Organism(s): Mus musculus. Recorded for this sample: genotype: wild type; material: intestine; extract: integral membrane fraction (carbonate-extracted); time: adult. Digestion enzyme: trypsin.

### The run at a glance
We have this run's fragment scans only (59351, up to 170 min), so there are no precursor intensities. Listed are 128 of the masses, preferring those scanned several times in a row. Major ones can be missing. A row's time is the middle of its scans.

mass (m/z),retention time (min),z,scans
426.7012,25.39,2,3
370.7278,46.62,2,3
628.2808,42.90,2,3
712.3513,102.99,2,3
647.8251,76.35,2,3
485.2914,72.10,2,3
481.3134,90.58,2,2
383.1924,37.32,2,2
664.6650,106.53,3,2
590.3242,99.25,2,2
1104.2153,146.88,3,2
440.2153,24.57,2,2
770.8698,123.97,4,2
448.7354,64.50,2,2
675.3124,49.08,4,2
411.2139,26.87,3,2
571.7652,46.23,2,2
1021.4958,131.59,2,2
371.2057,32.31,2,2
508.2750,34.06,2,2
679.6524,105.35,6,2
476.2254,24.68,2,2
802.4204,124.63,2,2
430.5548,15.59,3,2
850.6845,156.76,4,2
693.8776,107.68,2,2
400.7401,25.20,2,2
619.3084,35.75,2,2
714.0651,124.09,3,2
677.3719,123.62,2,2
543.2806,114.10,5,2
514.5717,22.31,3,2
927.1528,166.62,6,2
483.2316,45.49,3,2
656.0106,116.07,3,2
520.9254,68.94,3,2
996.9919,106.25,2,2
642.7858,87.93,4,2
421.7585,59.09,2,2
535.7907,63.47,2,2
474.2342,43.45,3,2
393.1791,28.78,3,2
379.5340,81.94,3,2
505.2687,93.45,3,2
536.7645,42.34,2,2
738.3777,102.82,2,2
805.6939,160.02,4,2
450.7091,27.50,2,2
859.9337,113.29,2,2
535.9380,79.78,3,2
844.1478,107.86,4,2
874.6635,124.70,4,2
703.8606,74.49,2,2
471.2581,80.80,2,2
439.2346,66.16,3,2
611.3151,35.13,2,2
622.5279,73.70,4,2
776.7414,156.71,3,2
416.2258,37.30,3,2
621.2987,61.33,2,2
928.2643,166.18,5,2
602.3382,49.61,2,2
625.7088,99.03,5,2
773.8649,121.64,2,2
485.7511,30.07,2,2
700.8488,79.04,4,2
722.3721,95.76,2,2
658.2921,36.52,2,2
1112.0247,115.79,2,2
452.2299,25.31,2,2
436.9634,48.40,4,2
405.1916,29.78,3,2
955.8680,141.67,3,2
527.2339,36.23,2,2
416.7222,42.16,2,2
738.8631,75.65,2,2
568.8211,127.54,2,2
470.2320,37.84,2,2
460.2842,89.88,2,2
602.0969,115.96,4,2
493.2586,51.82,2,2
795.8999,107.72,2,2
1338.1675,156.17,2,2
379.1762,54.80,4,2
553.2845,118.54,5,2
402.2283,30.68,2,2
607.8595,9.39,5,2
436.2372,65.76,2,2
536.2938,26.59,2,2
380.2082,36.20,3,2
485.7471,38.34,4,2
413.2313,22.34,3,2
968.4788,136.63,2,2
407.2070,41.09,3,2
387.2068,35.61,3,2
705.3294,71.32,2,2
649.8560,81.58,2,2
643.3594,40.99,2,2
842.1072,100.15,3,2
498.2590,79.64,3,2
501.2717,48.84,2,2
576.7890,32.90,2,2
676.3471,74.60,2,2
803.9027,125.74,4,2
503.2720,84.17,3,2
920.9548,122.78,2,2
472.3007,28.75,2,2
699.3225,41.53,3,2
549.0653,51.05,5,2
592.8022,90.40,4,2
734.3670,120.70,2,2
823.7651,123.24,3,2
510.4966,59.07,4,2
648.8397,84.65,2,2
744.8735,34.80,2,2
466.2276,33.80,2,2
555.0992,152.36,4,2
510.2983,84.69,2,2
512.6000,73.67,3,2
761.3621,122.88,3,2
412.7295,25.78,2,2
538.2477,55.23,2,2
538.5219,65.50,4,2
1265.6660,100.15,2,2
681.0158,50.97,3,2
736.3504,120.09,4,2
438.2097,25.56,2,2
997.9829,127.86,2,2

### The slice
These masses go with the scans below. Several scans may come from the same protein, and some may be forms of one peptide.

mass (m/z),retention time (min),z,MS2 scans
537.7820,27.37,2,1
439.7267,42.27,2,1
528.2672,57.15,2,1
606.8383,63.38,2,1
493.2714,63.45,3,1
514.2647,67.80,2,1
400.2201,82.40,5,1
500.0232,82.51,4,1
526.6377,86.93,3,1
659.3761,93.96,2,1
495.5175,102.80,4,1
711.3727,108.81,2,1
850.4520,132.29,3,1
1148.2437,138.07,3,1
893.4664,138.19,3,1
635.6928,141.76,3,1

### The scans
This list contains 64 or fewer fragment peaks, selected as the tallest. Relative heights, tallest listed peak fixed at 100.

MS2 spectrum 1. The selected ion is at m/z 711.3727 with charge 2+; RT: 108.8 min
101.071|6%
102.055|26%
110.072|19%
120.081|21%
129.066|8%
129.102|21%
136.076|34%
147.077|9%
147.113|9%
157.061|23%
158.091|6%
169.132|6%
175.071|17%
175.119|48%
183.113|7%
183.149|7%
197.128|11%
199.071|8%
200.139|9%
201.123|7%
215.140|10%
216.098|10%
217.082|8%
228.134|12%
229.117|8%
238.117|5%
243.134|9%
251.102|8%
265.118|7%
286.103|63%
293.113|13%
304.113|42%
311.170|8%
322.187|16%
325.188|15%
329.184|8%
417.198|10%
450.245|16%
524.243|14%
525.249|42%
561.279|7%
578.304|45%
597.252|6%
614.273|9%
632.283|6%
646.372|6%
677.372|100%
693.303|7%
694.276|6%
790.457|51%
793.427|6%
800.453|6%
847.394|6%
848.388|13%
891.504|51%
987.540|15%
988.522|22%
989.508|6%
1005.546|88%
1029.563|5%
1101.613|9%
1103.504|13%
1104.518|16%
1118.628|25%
Call: SSELNTIVQQFR (confident, 99%)
Protein: Alpha-1,3-mannosyl-glycoprotein 4-beta-N-acetylglucosaminyltransferase A (Mgat4a, Q812G0)
Labelled peaks:
101.07: imm(Q)
102.06: imm(E)
120.08: imm(F)
147.08: a2
157.06: b2-H2O
158.09: y1-NH3
175.07: b2
175.12: y1
197.13: TI-H2O internal
199.07: SE-H2O internal
200.14: LN-CO internal
215.14: TI internal
216.10: NT internal
217.08: SE internal
228.13: LN internal
243.13: EL internal
286.10: b3-H2O
304.11: b3
311.17: LNT-H2O internal
322.19: y2
329.18: LNT internal
417.20: b4
450.25: y3
561.28: y4-NH3
578.30: y4
614.27: b6-H2O
632.28: b6
677.37: y5
790.46: y6
891.50: y7
987.54: y8-H2O
988.52: y8-NH3
1005.55: y8
1101.61: y9-NH3
1118.63: y9

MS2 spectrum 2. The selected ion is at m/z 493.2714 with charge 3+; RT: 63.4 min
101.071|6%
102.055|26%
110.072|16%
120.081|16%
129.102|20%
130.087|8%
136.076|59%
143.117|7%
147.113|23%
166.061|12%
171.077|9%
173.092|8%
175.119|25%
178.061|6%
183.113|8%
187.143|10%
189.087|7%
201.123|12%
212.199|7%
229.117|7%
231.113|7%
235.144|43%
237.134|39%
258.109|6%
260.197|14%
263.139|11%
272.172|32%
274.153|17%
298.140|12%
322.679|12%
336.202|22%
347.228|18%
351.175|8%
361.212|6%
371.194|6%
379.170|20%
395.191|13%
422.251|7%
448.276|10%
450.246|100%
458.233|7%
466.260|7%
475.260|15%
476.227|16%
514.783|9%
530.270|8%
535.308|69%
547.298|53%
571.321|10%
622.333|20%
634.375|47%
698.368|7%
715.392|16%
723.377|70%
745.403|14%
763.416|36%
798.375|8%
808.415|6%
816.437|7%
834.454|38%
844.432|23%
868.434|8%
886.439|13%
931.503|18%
Call: VHVNPPAEVSTSLK (confident, 99%)
Protein: Alpha-1,3-mannosyl-glycoprotein 4-beta-N-acetylglucosaminyltransferase A (Mgat4a, Q812G0)
Labelled peaks:
102.06: imm(E)
110.07: imm(H)
129.10: y1-H2O
130.09: y1-NH3
147.11: y1
171.08: ST-H2O internal
183.11: SL-H2O internal
189.09: ST internal
201.12: SL internal
229.12: EV internal
237.13: b2
260.20: y2
274.15: b5 2+
298.14: PAE internal
322.68: b6 2+
336.20: b3
347.23: y3
351.18: HVN internal
395.19: PPAE internal
422.25: a4
448.28: y4
450.25: b4
466.26: y9 2+
514.78: y10 2+
530.27: b5-NH3
535.31: y5
547.30: b5
634.38: y6
698.37: b7-NH3
715.39: b7
745.40: y7-H2O
763.42: y7
816.44: y8-H2O
834.45: y8
844.43: b8
931.50: y9

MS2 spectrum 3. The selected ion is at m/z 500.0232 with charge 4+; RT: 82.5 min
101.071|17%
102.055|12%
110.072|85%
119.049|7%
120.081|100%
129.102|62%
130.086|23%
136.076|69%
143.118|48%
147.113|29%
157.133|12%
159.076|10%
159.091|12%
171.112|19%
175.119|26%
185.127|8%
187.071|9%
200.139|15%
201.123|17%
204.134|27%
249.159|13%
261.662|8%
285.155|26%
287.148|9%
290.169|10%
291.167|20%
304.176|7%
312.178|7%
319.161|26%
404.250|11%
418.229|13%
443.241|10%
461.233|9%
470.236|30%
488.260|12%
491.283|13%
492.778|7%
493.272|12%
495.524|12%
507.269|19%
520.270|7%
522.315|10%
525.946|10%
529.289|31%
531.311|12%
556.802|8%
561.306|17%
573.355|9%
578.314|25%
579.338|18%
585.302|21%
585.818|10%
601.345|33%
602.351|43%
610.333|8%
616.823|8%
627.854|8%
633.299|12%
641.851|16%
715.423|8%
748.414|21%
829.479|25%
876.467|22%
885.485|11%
Call: FRPSLFQHVGLHSSLSGK (confident, 99%)
Protein: Alpha-1,3-mannosyl-glycoprotein 4-beta-N-acetylglucosaminyltransferase A (Mgat4a, Q812G0)
Labelled peaks:
101.07: imm(Q)
110.07: imm(H)
120.08: imm(F)
129.10: y1-H2O
130.09: y1-NH3
143.12: GL-CO internal
147.11: y1
171.11: GL internal
201.12: SL internal
204.13: y2
287.15: b2-NH3
291.17: y3
304.18: b2
404.25: y4
443.24: y9 2+
488.26: b4
491.28: y5
492.78: y10 2+
495.52: p-H2O 4+
507.27: b8 2+
556.80: b9 2+
561.31: y11 2+
578.31: y6
601.35: b5
616.82: y12-NH3 2+
641.85: b11 2+
748.41: b6
876.47: b7
885.49: y9

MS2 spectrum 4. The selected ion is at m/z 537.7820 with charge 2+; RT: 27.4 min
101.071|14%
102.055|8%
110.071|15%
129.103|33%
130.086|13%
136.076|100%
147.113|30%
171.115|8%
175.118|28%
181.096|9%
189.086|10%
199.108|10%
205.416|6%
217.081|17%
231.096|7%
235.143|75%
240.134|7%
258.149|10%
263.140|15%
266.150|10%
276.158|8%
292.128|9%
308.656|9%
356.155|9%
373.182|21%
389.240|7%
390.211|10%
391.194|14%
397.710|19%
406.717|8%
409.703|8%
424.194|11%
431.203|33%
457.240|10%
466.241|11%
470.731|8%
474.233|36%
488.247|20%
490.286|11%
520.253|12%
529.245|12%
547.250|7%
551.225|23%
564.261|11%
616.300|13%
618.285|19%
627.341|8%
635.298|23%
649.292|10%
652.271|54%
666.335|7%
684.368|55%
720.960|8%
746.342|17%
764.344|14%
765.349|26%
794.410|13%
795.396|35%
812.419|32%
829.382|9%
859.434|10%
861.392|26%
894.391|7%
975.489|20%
Call: VYQGHTLEK (confident, 99%)
Protein: Alpha-1,3-mannosyl-glycoprotein 4-beta-N-acetylglucosaminyltransferase A (Mgat4a, Q812G0)
Labelled peaks:
101.07: imm(Q)
102.06: imm(E)
110.07: imm(H)
129.10: y1-H2O
130.09: y1-NH3
136.08: imm(Y)
147.11: y1
235.14: a2
258.15: y2-H2O
263.14: b2
276.16: y2
292.13: YQ internal
373.18: b3-H2O
389.24: y3
391.19: b3
397.71: y7-H2O 2+
406.72: y7 2+
424.19: QGHT internal
488.25: y8 2+
490.29: y4
627.34: y5
684.37: y6
794.41: y7-H2O
795.40: y7-NH3
812.42: y7
975.49: y8

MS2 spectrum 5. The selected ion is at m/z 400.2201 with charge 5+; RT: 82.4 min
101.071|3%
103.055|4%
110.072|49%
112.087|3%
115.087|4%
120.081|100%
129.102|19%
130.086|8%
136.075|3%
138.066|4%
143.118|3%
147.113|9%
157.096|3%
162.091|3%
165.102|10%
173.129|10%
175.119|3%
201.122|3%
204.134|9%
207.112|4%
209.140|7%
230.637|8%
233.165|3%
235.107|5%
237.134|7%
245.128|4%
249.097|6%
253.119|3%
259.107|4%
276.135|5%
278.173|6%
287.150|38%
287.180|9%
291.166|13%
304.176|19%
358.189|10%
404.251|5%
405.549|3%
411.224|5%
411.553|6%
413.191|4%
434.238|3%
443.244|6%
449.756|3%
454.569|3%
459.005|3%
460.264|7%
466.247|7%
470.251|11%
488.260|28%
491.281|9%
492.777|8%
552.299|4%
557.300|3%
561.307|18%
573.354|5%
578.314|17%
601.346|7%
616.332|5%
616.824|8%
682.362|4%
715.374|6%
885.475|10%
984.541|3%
The same neutral mass as scan 3, at another charge and at about the same time. Recurring here: scan 3's y3, y4, y5, y6, y9, y9 2+, y10 2+ and y11 2+.
Call: FRPSLFQHVGLHSSLSGK (confident, 99%)
Protein: Alpha-1,3-mannosyl-glycoprotein 4-beta-N-acetylglucosaminyltransferase A (Mgat4a, Q812G0)
Labelled peaks:
101.07: imm(Q)
110.07: imm(H)
112.09: imm(R-NH3)
120.08: imm(F)
129.10: y1-H2O
130.09: y1-NH3
147.11: y1
157.10: VG internal
173.13: SL-CO internal
201.12: SL internal
204.13: y2
209.14: HV-CO internal
237.13: HV internal
276.14: FQ internal
287.15: b2-NH3
291.17: y3
304.18: b2
358.19: y7 2+
404.25: y4
413.19: FQH internal
434.24: y9-H2O 2+
443.24: y9 2+
460.26: a4
466.25: y13 3+
470.25: b4-H2O
488.26: b4
491.28: y5
492.78: y10 2+
552.30: y11-H2O 2+
561.31: y11 2+
573.35: a5
578.31: y6
601.35: b5
616.33: y12-H2O 2+
616.82: y12-NH3 2+
715.37: y7
885.48: y9
984.54: y10

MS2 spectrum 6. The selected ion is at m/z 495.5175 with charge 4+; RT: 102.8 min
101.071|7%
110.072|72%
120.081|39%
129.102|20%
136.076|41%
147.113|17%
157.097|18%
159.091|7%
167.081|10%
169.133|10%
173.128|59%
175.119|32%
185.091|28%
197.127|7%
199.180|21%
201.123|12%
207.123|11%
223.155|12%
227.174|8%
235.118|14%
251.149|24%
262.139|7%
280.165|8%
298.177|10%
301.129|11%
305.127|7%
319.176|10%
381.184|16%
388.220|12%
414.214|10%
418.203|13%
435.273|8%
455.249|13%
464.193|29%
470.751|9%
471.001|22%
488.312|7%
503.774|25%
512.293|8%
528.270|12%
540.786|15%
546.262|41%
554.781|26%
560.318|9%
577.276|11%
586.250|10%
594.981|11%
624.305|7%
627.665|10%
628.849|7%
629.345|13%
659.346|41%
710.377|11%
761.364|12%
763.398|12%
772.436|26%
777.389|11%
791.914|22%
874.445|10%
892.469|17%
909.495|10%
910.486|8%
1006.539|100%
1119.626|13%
Call: VPSIYYHLPHLLQNER (confident, 99%)
Protein: Alpha-1,3-mannosyl-glycoprotein 4-beta-N-acetylglucosaminyltransferase A (Mgat4a, Q812G0)
Labelled peaks:
101.07: imm(Q)
110.07: imm(H)
136.08: imm(Y)
157.10: PS-CO internal
167.08: PS-H2O internal
169.13: a2
173.13: SI-CO internal
175.12: y1
185.09: PS internal
197.13: b2
199.18: LL-CO internal
201.12: SI internal
207.12: PH-CO internal
223.16: HL-CO internal
227.17: LL internal
235.12: PH internal
251.15: HL internal
280.17: PSI-H2O internal
298.18: PSI internal
301.13: YH internal
414.21: YHL internal
418.20: y3
455.25: y7 2+
464.19: YYH internal
470.75: y15 4+
503.77: y8 2+
528.27: y12 3+
546.26: y4
577.28: IYYH internal
594.98: y14 3+
624.31: PSIYY internal
628.85: y10 2+
659.35: y5
710.38: y11 2+
761.36: PSIYYH internal
772.44: y6
791.91: y12 2+
892.47: y7-NH3
909.50: y7
1006.54: y8
1119.63: y9

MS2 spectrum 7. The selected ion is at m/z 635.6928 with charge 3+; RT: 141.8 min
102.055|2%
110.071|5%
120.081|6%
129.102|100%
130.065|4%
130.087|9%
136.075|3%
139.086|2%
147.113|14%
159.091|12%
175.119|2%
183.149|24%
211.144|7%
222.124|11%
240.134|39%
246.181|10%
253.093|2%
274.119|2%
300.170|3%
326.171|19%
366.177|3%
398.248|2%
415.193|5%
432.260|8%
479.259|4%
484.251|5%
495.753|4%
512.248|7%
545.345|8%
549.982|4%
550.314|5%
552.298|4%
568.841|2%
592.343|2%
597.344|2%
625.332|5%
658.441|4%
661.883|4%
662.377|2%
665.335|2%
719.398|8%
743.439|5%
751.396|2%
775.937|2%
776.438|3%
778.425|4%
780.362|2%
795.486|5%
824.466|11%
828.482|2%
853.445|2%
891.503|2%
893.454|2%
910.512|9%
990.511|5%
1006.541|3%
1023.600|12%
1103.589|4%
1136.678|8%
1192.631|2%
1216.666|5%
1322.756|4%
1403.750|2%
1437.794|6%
Call: EKPIDWLLDHILWVK (confident, 99%)
Protein: Alpha-1,3-mannosyl-glycoprotein 4-beta-N-acetylglucosaminyltransferase A (Mgat4a, Q812G0)
Labelled peaks:
102.06: a1
110.07: imm(H)
129.10: y1-H2O
130.09: y1-NH3
147.11: y1
159.09: imm(W)
240.13: b2-H2O
246.18: y2
326.17: PID internal
366.18: LDH internal
398.25: y6 2+
432.26: y3
479.26: LLDH internal
512.25: PIDW internal
545.35: y4
549.98: y13 3+
550.31: HILW internal
568.84: y9 2+
625.33: PIDWL internal
661.88: y10 2+
719.40: y11 2+
775.94: y12 2+
776.44: y12 2+ isotope
795.49: y6
824.47: y13 2+
910.51: y7
1023.60: y8
1136.68: y9
1322.76: y10
1437.79: y11

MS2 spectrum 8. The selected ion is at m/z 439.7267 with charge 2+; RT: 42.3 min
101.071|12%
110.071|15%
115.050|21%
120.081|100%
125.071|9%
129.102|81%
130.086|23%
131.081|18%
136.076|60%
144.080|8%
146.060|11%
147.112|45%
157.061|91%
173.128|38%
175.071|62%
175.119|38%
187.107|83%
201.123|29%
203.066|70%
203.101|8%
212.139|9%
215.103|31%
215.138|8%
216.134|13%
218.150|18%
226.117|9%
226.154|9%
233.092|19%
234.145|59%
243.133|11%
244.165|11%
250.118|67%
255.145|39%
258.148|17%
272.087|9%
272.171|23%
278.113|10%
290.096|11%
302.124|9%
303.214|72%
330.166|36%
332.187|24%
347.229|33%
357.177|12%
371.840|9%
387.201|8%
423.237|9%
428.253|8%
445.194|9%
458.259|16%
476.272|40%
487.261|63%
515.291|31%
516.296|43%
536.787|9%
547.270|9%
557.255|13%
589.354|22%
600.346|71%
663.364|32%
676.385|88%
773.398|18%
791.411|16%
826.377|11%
Call: SDSLEISK (confident, 99%)
Protein: Alpha-1,3-mannosyl-glycoprotein 4-beta-N-acetylglucosaminyltransferase A (Mgat4a, Q812G0)
Labelled peaks:
129.10: y1-H2O
130.09: y1-NH3
147.11: y1
175.07: a2
203.07: b2
216.13: y2-H2O
234.15: y2
272.09: b3-H2O
290.10: b3
330.17: SLE internal
347.23: y3
387.20: y7-H2O 2+
445.19: DSLE internal
458.26: y4-H2O
476.27: y4
589.35: y5
676.39: y6
773.40: y7-H2O
791.41: y7

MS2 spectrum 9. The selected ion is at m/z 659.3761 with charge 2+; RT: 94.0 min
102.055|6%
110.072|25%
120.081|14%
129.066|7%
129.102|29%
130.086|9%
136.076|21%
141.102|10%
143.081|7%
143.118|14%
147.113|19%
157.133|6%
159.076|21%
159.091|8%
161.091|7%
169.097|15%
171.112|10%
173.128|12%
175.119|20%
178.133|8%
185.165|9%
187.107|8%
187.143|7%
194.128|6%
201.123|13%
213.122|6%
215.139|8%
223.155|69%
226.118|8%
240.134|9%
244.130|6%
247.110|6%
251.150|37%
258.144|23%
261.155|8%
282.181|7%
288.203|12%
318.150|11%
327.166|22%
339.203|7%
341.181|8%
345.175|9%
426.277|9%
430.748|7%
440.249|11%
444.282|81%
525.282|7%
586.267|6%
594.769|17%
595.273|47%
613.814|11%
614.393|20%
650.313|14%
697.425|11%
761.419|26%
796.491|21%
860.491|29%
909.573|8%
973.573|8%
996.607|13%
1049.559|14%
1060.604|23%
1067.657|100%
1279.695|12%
Call: TGVSIVM[Oxidation]GIPTVK (confident, 99%)
Protein: Alpha-1,3-mannosyl-glycoprotein 4-beta-N-acetylglucosaminyltransferase A (Mgat4a, Q812G0)
Labelled peaks:
129.10: y1-H2O
130.09: y1-NH3
147.11: y1
159.08: b2
226.12: GVS-H2O internal
240.13: b3-H2O
244.13: GVS internal
258.14: b3
318.15: M[Oxidation]GI internal
327.17: b4-H2O
345.18: b4
430.75: y8 2+
440.25: b5-H2O
444.28: y4
697.43: y7-CH4SO
761.42: y7
796.49: y8-CH4SO
860.49: y8
909.57: y9-CH4SO
973.57: y9
996.61: y10-CH4SO
1060.60: y10

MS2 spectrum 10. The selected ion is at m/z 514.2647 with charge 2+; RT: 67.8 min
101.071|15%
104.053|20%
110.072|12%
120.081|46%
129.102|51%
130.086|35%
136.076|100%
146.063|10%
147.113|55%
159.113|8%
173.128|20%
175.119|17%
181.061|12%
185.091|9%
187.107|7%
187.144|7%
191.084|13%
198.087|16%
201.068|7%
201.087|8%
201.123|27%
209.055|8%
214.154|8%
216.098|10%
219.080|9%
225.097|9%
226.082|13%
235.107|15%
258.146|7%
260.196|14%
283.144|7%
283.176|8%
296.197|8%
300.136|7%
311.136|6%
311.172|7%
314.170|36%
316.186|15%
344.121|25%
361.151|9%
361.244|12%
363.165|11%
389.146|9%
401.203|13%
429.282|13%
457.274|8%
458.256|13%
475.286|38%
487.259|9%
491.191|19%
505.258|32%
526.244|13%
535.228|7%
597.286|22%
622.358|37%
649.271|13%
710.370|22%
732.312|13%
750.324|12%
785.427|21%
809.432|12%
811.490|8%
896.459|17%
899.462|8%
Call: QNYFNTIK (confident, 99%)
Protein: Alpha-1,3-mannosyl-glycoprotein 4-beta-N-acetylglucosaminyltransferase A (Mgat4a, Q812G0)
Labelled peaks:
101.07: a1
120.08: imm(F)
129.10: y1-H2O
130.09: y1-NH3
136.08: imm(Y)
147.11: y1
198.09: NT-H2O internal
216.10: NT internal
225.10: b2-H2O
226.08: b2-NH3
260.20: y2
283.14: YF-CO internal
311.14: YF internal
361.24: y3
363.17: FNT internal
389.15: b3-NH3
457.27: y4-H2O
458.26: y4-NH3
475.29: y4
505.26: p-H2O 2+
535.23: b4-H2O
622.36: y5
649.27: b5-H2O
750.32: b6-H2O
785.43: y6
899.46: y7

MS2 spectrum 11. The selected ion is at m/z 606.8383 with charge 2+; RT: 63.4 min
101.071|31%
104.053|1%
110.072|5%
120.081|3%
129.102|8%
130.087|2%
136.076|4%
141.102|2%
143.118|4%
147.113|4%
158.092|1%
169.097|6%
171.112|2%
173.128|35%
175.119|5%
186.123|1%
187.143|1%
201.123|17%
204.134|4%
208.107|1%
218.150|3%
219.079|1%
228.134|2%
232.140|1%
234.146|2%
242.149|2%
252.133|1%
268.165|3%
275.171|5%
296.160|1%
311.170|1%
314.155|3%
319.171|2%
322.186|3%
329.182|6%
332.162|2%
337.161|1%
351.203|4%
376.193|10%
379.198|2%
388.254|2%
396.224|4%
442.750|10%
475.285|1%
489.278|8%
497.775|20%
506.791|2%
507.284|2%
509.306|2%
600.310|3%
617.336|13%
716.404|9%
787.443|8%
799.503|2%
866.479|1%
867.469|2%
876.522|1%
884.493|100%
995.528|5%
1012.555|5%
Call: SLQPAVQIGSGR (confident, 99%)
Protein: Alpha-1,3-mannosyl-glycoprotein 4-beta-N-acetylglucosaminyltransferase A (Mgat4a, Q812G0)
Labelled peaks:
101.07: imm(Q)
141.10: PA-CO internal
143.12: AV-CO internal
158.09: y1-NH3
169.10: PA internal
171.11: AV internal
173.13: a2
175.12: y1
201.12: b2
228.13: VQ internal
232.14: y2
242.15: LQ internal
268.17: PAV internal
311.17: b3-H2O
319.17: y3
329.18: b3
376.19: y4
396.22: QPAV internal
442.75: y9 2+
489.28: y5
497.78: y10-H2O 2+
509.31: PAVQI internal
600.31: y6-NH3
617.34: y6
716.40: y7
787.44: y8
866.48: y9-H2O
867.47: y9-NH3
884.49: y9
995.53: y10-NH3
1012.56: y10

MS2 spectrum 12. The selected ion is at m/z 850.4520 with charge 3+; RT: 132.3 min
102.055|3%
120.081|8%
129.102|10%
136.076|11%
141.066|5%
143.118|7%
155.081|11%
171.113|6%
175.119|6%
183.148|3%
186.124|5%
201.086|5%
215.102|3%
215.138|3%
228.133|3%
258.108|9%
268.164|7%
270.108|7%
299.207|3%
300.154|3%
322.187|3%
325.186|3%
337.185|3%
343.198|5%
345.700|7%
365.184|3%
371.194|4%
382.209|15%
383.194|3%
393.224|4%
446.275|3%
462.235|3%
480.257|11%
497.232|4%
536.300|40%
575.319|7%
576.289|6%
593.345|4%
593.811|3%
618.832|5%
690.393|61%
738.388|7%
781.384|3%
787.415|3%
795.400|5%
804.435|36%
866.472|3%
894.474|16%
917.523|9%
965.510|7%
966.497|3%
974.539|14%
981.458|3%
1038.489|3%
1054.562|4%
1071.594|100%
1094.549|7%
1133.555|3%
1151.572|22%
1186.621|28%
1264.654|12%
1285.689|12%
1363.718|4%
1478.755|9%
Call: IGKFEYGVAEGIVDPGLNPISAFR (confident, 99%)
Protein: Alpha-1,3-mannosyl-glycoprotein 4-beta-N-acetylglucosaminyltransferase A (Mgat4a, Q812G0)
Labelled peaks:
102.06: imm(E)
120.08: imm(F)
136.08: imm(Y)
143.12: a2
155.08: PG internal
171.11: b2
175.12: y1
186.12: GK internal
201.09: AE internal
215.10: VD internal
228.13: LN internal
258.11: AEG internal
268.16: PGL internal
270.11: DPG internal
299.21: b3
300.15: VAE internal
322.19: y2
325.19: LNP internal
337.19: y6-NH3 2+
345.70: y6 2+
371.19: AEGI internal
382.21: PGLN internal
383.19: DPGL internal
393.22: y3
446.28: b4
462.24: GKFE internal
480.26: y4
536.30: y10 2+
575.32: b5
576.29: b11 2+
593.35: y5
593.81: y11 2+
690.39: y6
738.39: b6
787.42: y7-NH3
795.40: b7
804.44: y7
866.47: a8
894.47: b8
917.52: y8
965.51: b9
974.54: y9
1054.56: y10-NH3
1071.59: y10
1094.55: b10
1133.56: b11-H2O
1151.57: b11
1186.62: y11
1264.65: b12
1285.69: y12
1363.72: b13
1478.76: b14

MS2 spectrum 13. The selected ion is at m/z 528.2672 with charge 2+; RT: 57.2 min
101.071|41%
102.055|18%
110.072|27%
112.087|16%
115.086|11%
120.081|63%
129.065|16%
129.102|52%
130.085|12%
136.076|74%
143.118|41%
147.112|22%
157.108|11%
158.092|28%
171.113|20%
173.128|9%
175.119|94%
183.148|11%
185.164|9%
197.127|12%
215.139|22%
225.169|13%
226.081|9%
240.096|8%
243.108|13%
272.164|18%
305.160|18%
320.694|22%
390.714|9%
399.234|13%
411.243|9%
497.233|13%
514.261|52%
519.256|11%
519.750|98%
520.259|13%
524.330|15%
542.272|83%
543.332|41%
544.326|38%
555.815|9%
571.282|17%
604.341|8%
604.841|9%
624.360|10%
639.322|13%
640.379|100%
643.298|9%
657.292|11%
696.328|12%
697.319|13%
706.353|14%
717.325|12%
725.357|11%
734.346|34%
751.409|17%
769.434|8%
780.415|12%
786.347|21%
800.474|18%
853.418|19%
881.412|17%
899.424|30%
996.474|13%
Call: RLEDGYFR (confident, 99%)
Protein: Alpha-1,3-mannosyl-glycoprotein 4-beta-N-acetylglucosaminyltransferase A (Mgat4a, Q812G0)
Labelled peaks:
102.06: imm(E)
112.09: imm(R-NH3)
120.08: imm(F)
136.08: imm(Y)
157.11: y1-H2O
158.09: y1-NH3
175.12: y1
305.16: y2-NH3
399.23: b3
497.23: b4-NH3
514.26: b4
519.26: p-H2O 2+
519.75: p-NH3 2+
542.27: y4
571.28: b5
657.29: y5
706.35: a6
717.33: b6-NH3
734.35: b6
786.35: y6
853.42: a7
881.41: b7
899.42: y7

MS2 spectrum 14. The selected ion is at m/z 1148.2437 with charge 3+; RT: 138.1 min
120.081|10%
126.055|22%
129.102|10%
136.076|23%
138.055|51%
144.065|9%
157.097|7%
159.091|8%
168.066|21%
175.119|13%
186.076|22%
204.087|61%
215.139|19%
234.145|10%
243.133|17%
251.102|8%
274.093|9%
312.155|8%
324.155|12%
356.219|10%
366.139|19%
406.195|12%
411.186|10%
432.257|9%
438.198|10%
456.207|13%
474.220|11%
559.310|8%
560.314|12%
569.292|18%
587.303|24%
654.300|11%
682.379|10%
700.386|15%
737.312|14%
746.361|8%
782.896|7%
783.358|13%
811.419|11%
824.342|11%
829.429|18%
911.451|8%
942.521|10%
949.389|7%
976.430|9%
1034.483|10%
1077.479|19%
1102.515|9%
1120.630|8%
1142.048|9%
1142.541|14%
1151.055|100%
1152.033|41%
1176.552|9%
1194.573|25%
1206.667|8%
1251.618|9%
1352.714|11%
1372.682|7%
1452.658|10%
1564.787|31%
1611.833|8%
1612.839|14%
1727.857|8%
Call: EISSGLLEIISPPESYYPDLTNLKETFGDSK (confident, 99%)
Protein: Alpha-1,3-mannosyl-glycoprotein 4-beta-N-acetylglucosaminyltransferase A (Mgat4a, Q812G0)
Labelled peaks:
120.08: imm(F)
129.10: y1-H2O
136.08: imm(Y)
215.14: a2
234.15: y2
243.13: b2
251.10: SY internal
312.16: b3-H2O
324.16: PPE internal
356.22: LLE internal
406.20: y4
411.19: SPPE internal
456.21: b5-H2O
474.22: b5
559.31: a6
569.29: b6-H2O
587.30: b6
654.30: y6
682.38: b7-H2O
700.39: b7
737.31: PPESYY internal
782.90: y14 2+
783.36: y7
811.42: b8-H2O
829.43: b8
911.45: y8
942.52: b9
1102.52: y19 2+
1142.05: y20-H2O 2+
1142.54: y20-NH3 2+
1151.06: y20 2+
1194.57: y21 2+
1352.71: y12
1564.79: y14
1727.86: y15

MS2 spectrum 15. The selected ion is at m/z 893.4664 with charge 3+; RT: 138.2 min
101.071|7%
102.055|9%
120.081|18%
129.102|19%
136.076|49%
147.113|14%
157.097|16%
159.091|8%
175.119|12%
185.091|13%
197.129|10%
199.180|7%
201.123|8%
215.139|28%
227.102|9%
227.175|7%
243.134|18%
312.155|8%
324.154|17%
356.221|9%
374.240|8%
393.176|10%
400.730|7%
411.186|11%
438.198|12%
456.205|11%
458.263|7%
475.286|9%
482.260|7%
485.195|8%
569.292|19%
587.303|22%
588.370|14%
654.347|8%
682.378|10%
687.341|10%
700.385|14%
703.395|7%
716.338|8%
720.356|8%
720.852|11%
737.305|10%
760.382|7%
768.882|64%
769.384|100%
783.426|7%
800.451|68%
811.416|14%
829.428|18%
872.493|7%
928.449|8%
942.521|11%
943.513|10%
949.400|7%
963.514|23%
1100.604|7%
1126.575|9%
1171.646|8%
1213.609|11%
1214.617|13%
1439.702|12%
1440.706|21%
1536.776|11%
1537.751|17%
Against scan 14, the neutral mass is about 764.33 Da lighter. Shared peaks include that scan's b2, b6, b7, b8 and b9. Shifted by that mass, divided by the ion's charge: scan 14's y12 to 588.37 (y5 here), y14 to 800.45 (y7 here), y14 2+ to 400.73 (y7 2+ here), y15 to 963.51 (y8 here), y19 2+ to 720.36 (y12 2+ here).
Call: EISSGLLEIISPPESYYPDLTNLK (confident, 99%)
Protein: Alpha-1,3-mannosyl-glycoprotein 4-beta-N-acetylglucosaminyltransferase A (Mgat4a, Q812G0)
Labelled peaks:
102.06: a1
129.10: y1-H2O
136.08: imm(Y)
147.11: y1
157.10: SP-CO internal
185.09: SP internal
199.18: LL-CO internal
201.12: IS internal
215.14: a2
227.10: PE internal
227.18: LL internal
243.13: b2
312.16: b3-H2O
324.15: PPE internal
356.22: LLE internal
374.24: y3
400.73: y7 2+
411.19: SPPE internal
456.21: b5-H2O
458.26: y4-NH3
475.29: y4
482.26: y8 2+
569.29: b6-H2O
587.30: b6
588.37: y5
654.35: PDLTNL internal
682.38: b7-H2O
700.39: b7
703.40: y6
720.36: y12 2+
720.85: y12 2+ isotope
768.88: y13 2+
769.38: y13 2+ isotope
783.43: y7-NH3
800.45: y7
811.42: b8-H2O
829.43: b8
942.52: b9
963.51: y8
1126.58: y9
1213.61: y10
1214.62: y10 isotope
1439.70: y12
1440.71: y12 isotope

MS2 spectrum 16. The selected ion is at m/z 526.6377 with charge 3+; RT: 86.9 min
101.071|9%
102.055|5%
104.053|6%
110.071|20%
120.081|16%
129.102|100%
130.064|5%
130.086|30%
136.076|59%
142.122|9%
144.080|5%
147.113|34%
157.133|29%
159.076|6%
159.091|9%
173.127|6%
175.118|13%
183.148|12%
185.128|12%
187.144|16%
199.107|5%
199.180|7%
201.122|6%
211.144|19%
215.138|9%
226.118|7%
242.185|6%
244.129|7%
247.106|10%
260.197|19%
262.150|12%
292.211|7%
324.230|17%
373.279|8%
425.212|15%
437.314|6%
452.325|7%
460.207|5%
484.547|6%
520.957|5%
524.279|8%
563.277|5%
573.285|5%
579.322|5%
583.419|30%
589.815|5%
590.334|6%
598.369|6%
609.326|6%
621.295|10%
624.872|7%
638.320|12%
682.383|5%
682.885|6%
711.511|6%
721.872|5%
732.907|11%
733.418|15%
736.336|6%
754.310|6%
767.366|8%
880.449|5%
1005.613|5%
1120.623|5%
Call: LTDKDYMKPLLLK (confident, 99%)
Protein: Alpha-1,3-mannosyl-glycoprotein 4-beta-N-acetylglucosaminyltransferase A (Mgat4a, Q812G0)
Labelled peaks:
104.05: imm(M)
129.10: y1-H2O
130.09: y1-NH3
136.08: imm(Y)
147.11: y1
187.14: y3 2+
215.14: b2
242.19: y2-H2O
260.20: y2
292.21: y5 2+
373.28: y3
437.31: PLLL internal
452.33: KPLL internal
520.96: p-NH3 3+
573.29: b5
583.42: y5
624.87: y10 2+
682.38: y11 2+
682.89: y11 2+ isotope
711.51: y6
732.91: y12 2+
1005.61: y8

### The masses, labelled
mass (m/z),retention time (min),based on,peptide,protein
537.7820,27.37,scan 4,VYQGHTLEK,Mgat4a
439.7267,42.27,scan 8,SDSLEISK,Mgat4a
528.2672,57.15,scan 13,RLEDGYFR,Mgat4a
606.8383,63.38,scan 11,SLQPAVQIGSGR,Mgat4a
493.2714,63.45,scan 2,VHVNPPAEVSTSLK,Mgat4a
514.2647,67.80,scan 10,QNYFNTIK,Mgat4a
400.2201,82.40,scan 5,FRPSLFQHVGLHSSLSGK,Mgat4a
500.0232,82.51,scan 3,FRPSLFQHVGLHSSLSGK,Mgat4a
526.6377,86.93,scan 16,LTDKDYMKPLLLK,Mgat4a
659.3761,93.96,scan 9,TGVSIVM[Oxidation]GIPTVK,Mgat4a
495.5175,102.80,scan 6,VPSIYYHLPHLLQNER,Mgat4a
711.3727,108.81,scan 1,SSELNTIVQQFR,Mgat4a
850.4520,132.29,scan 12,IGKFEYGVAEGIVDPGLNPISAFR,Mgat4a
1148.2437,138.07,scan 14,EISSGLLEIISPPESYYPDLTNLKETFGDSK,Mgat4a
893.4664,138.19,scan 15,EISSGLLEIISPPESYYPDLTNLK,Mgat4a
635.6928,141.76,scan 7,EKPIDWLLDHILWVK,Mgat4a

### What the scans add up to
- Scans 1, 2, 3, 4, 5, 6, 7, 8, 9, 10, 11, 12, 13, 14, 15 and 16: 15 peptides of Alpha-1,3-mannosyl-glycoprotein 4-beta-N-acetylglucosaminyltransferase A (Mgat4a, Q812G0). These scans cover residues 59-70, 105-145, 199-229, 267-274, 318-332, 354-371, 375-410, 468-475 and 481-512 of its 535 residues.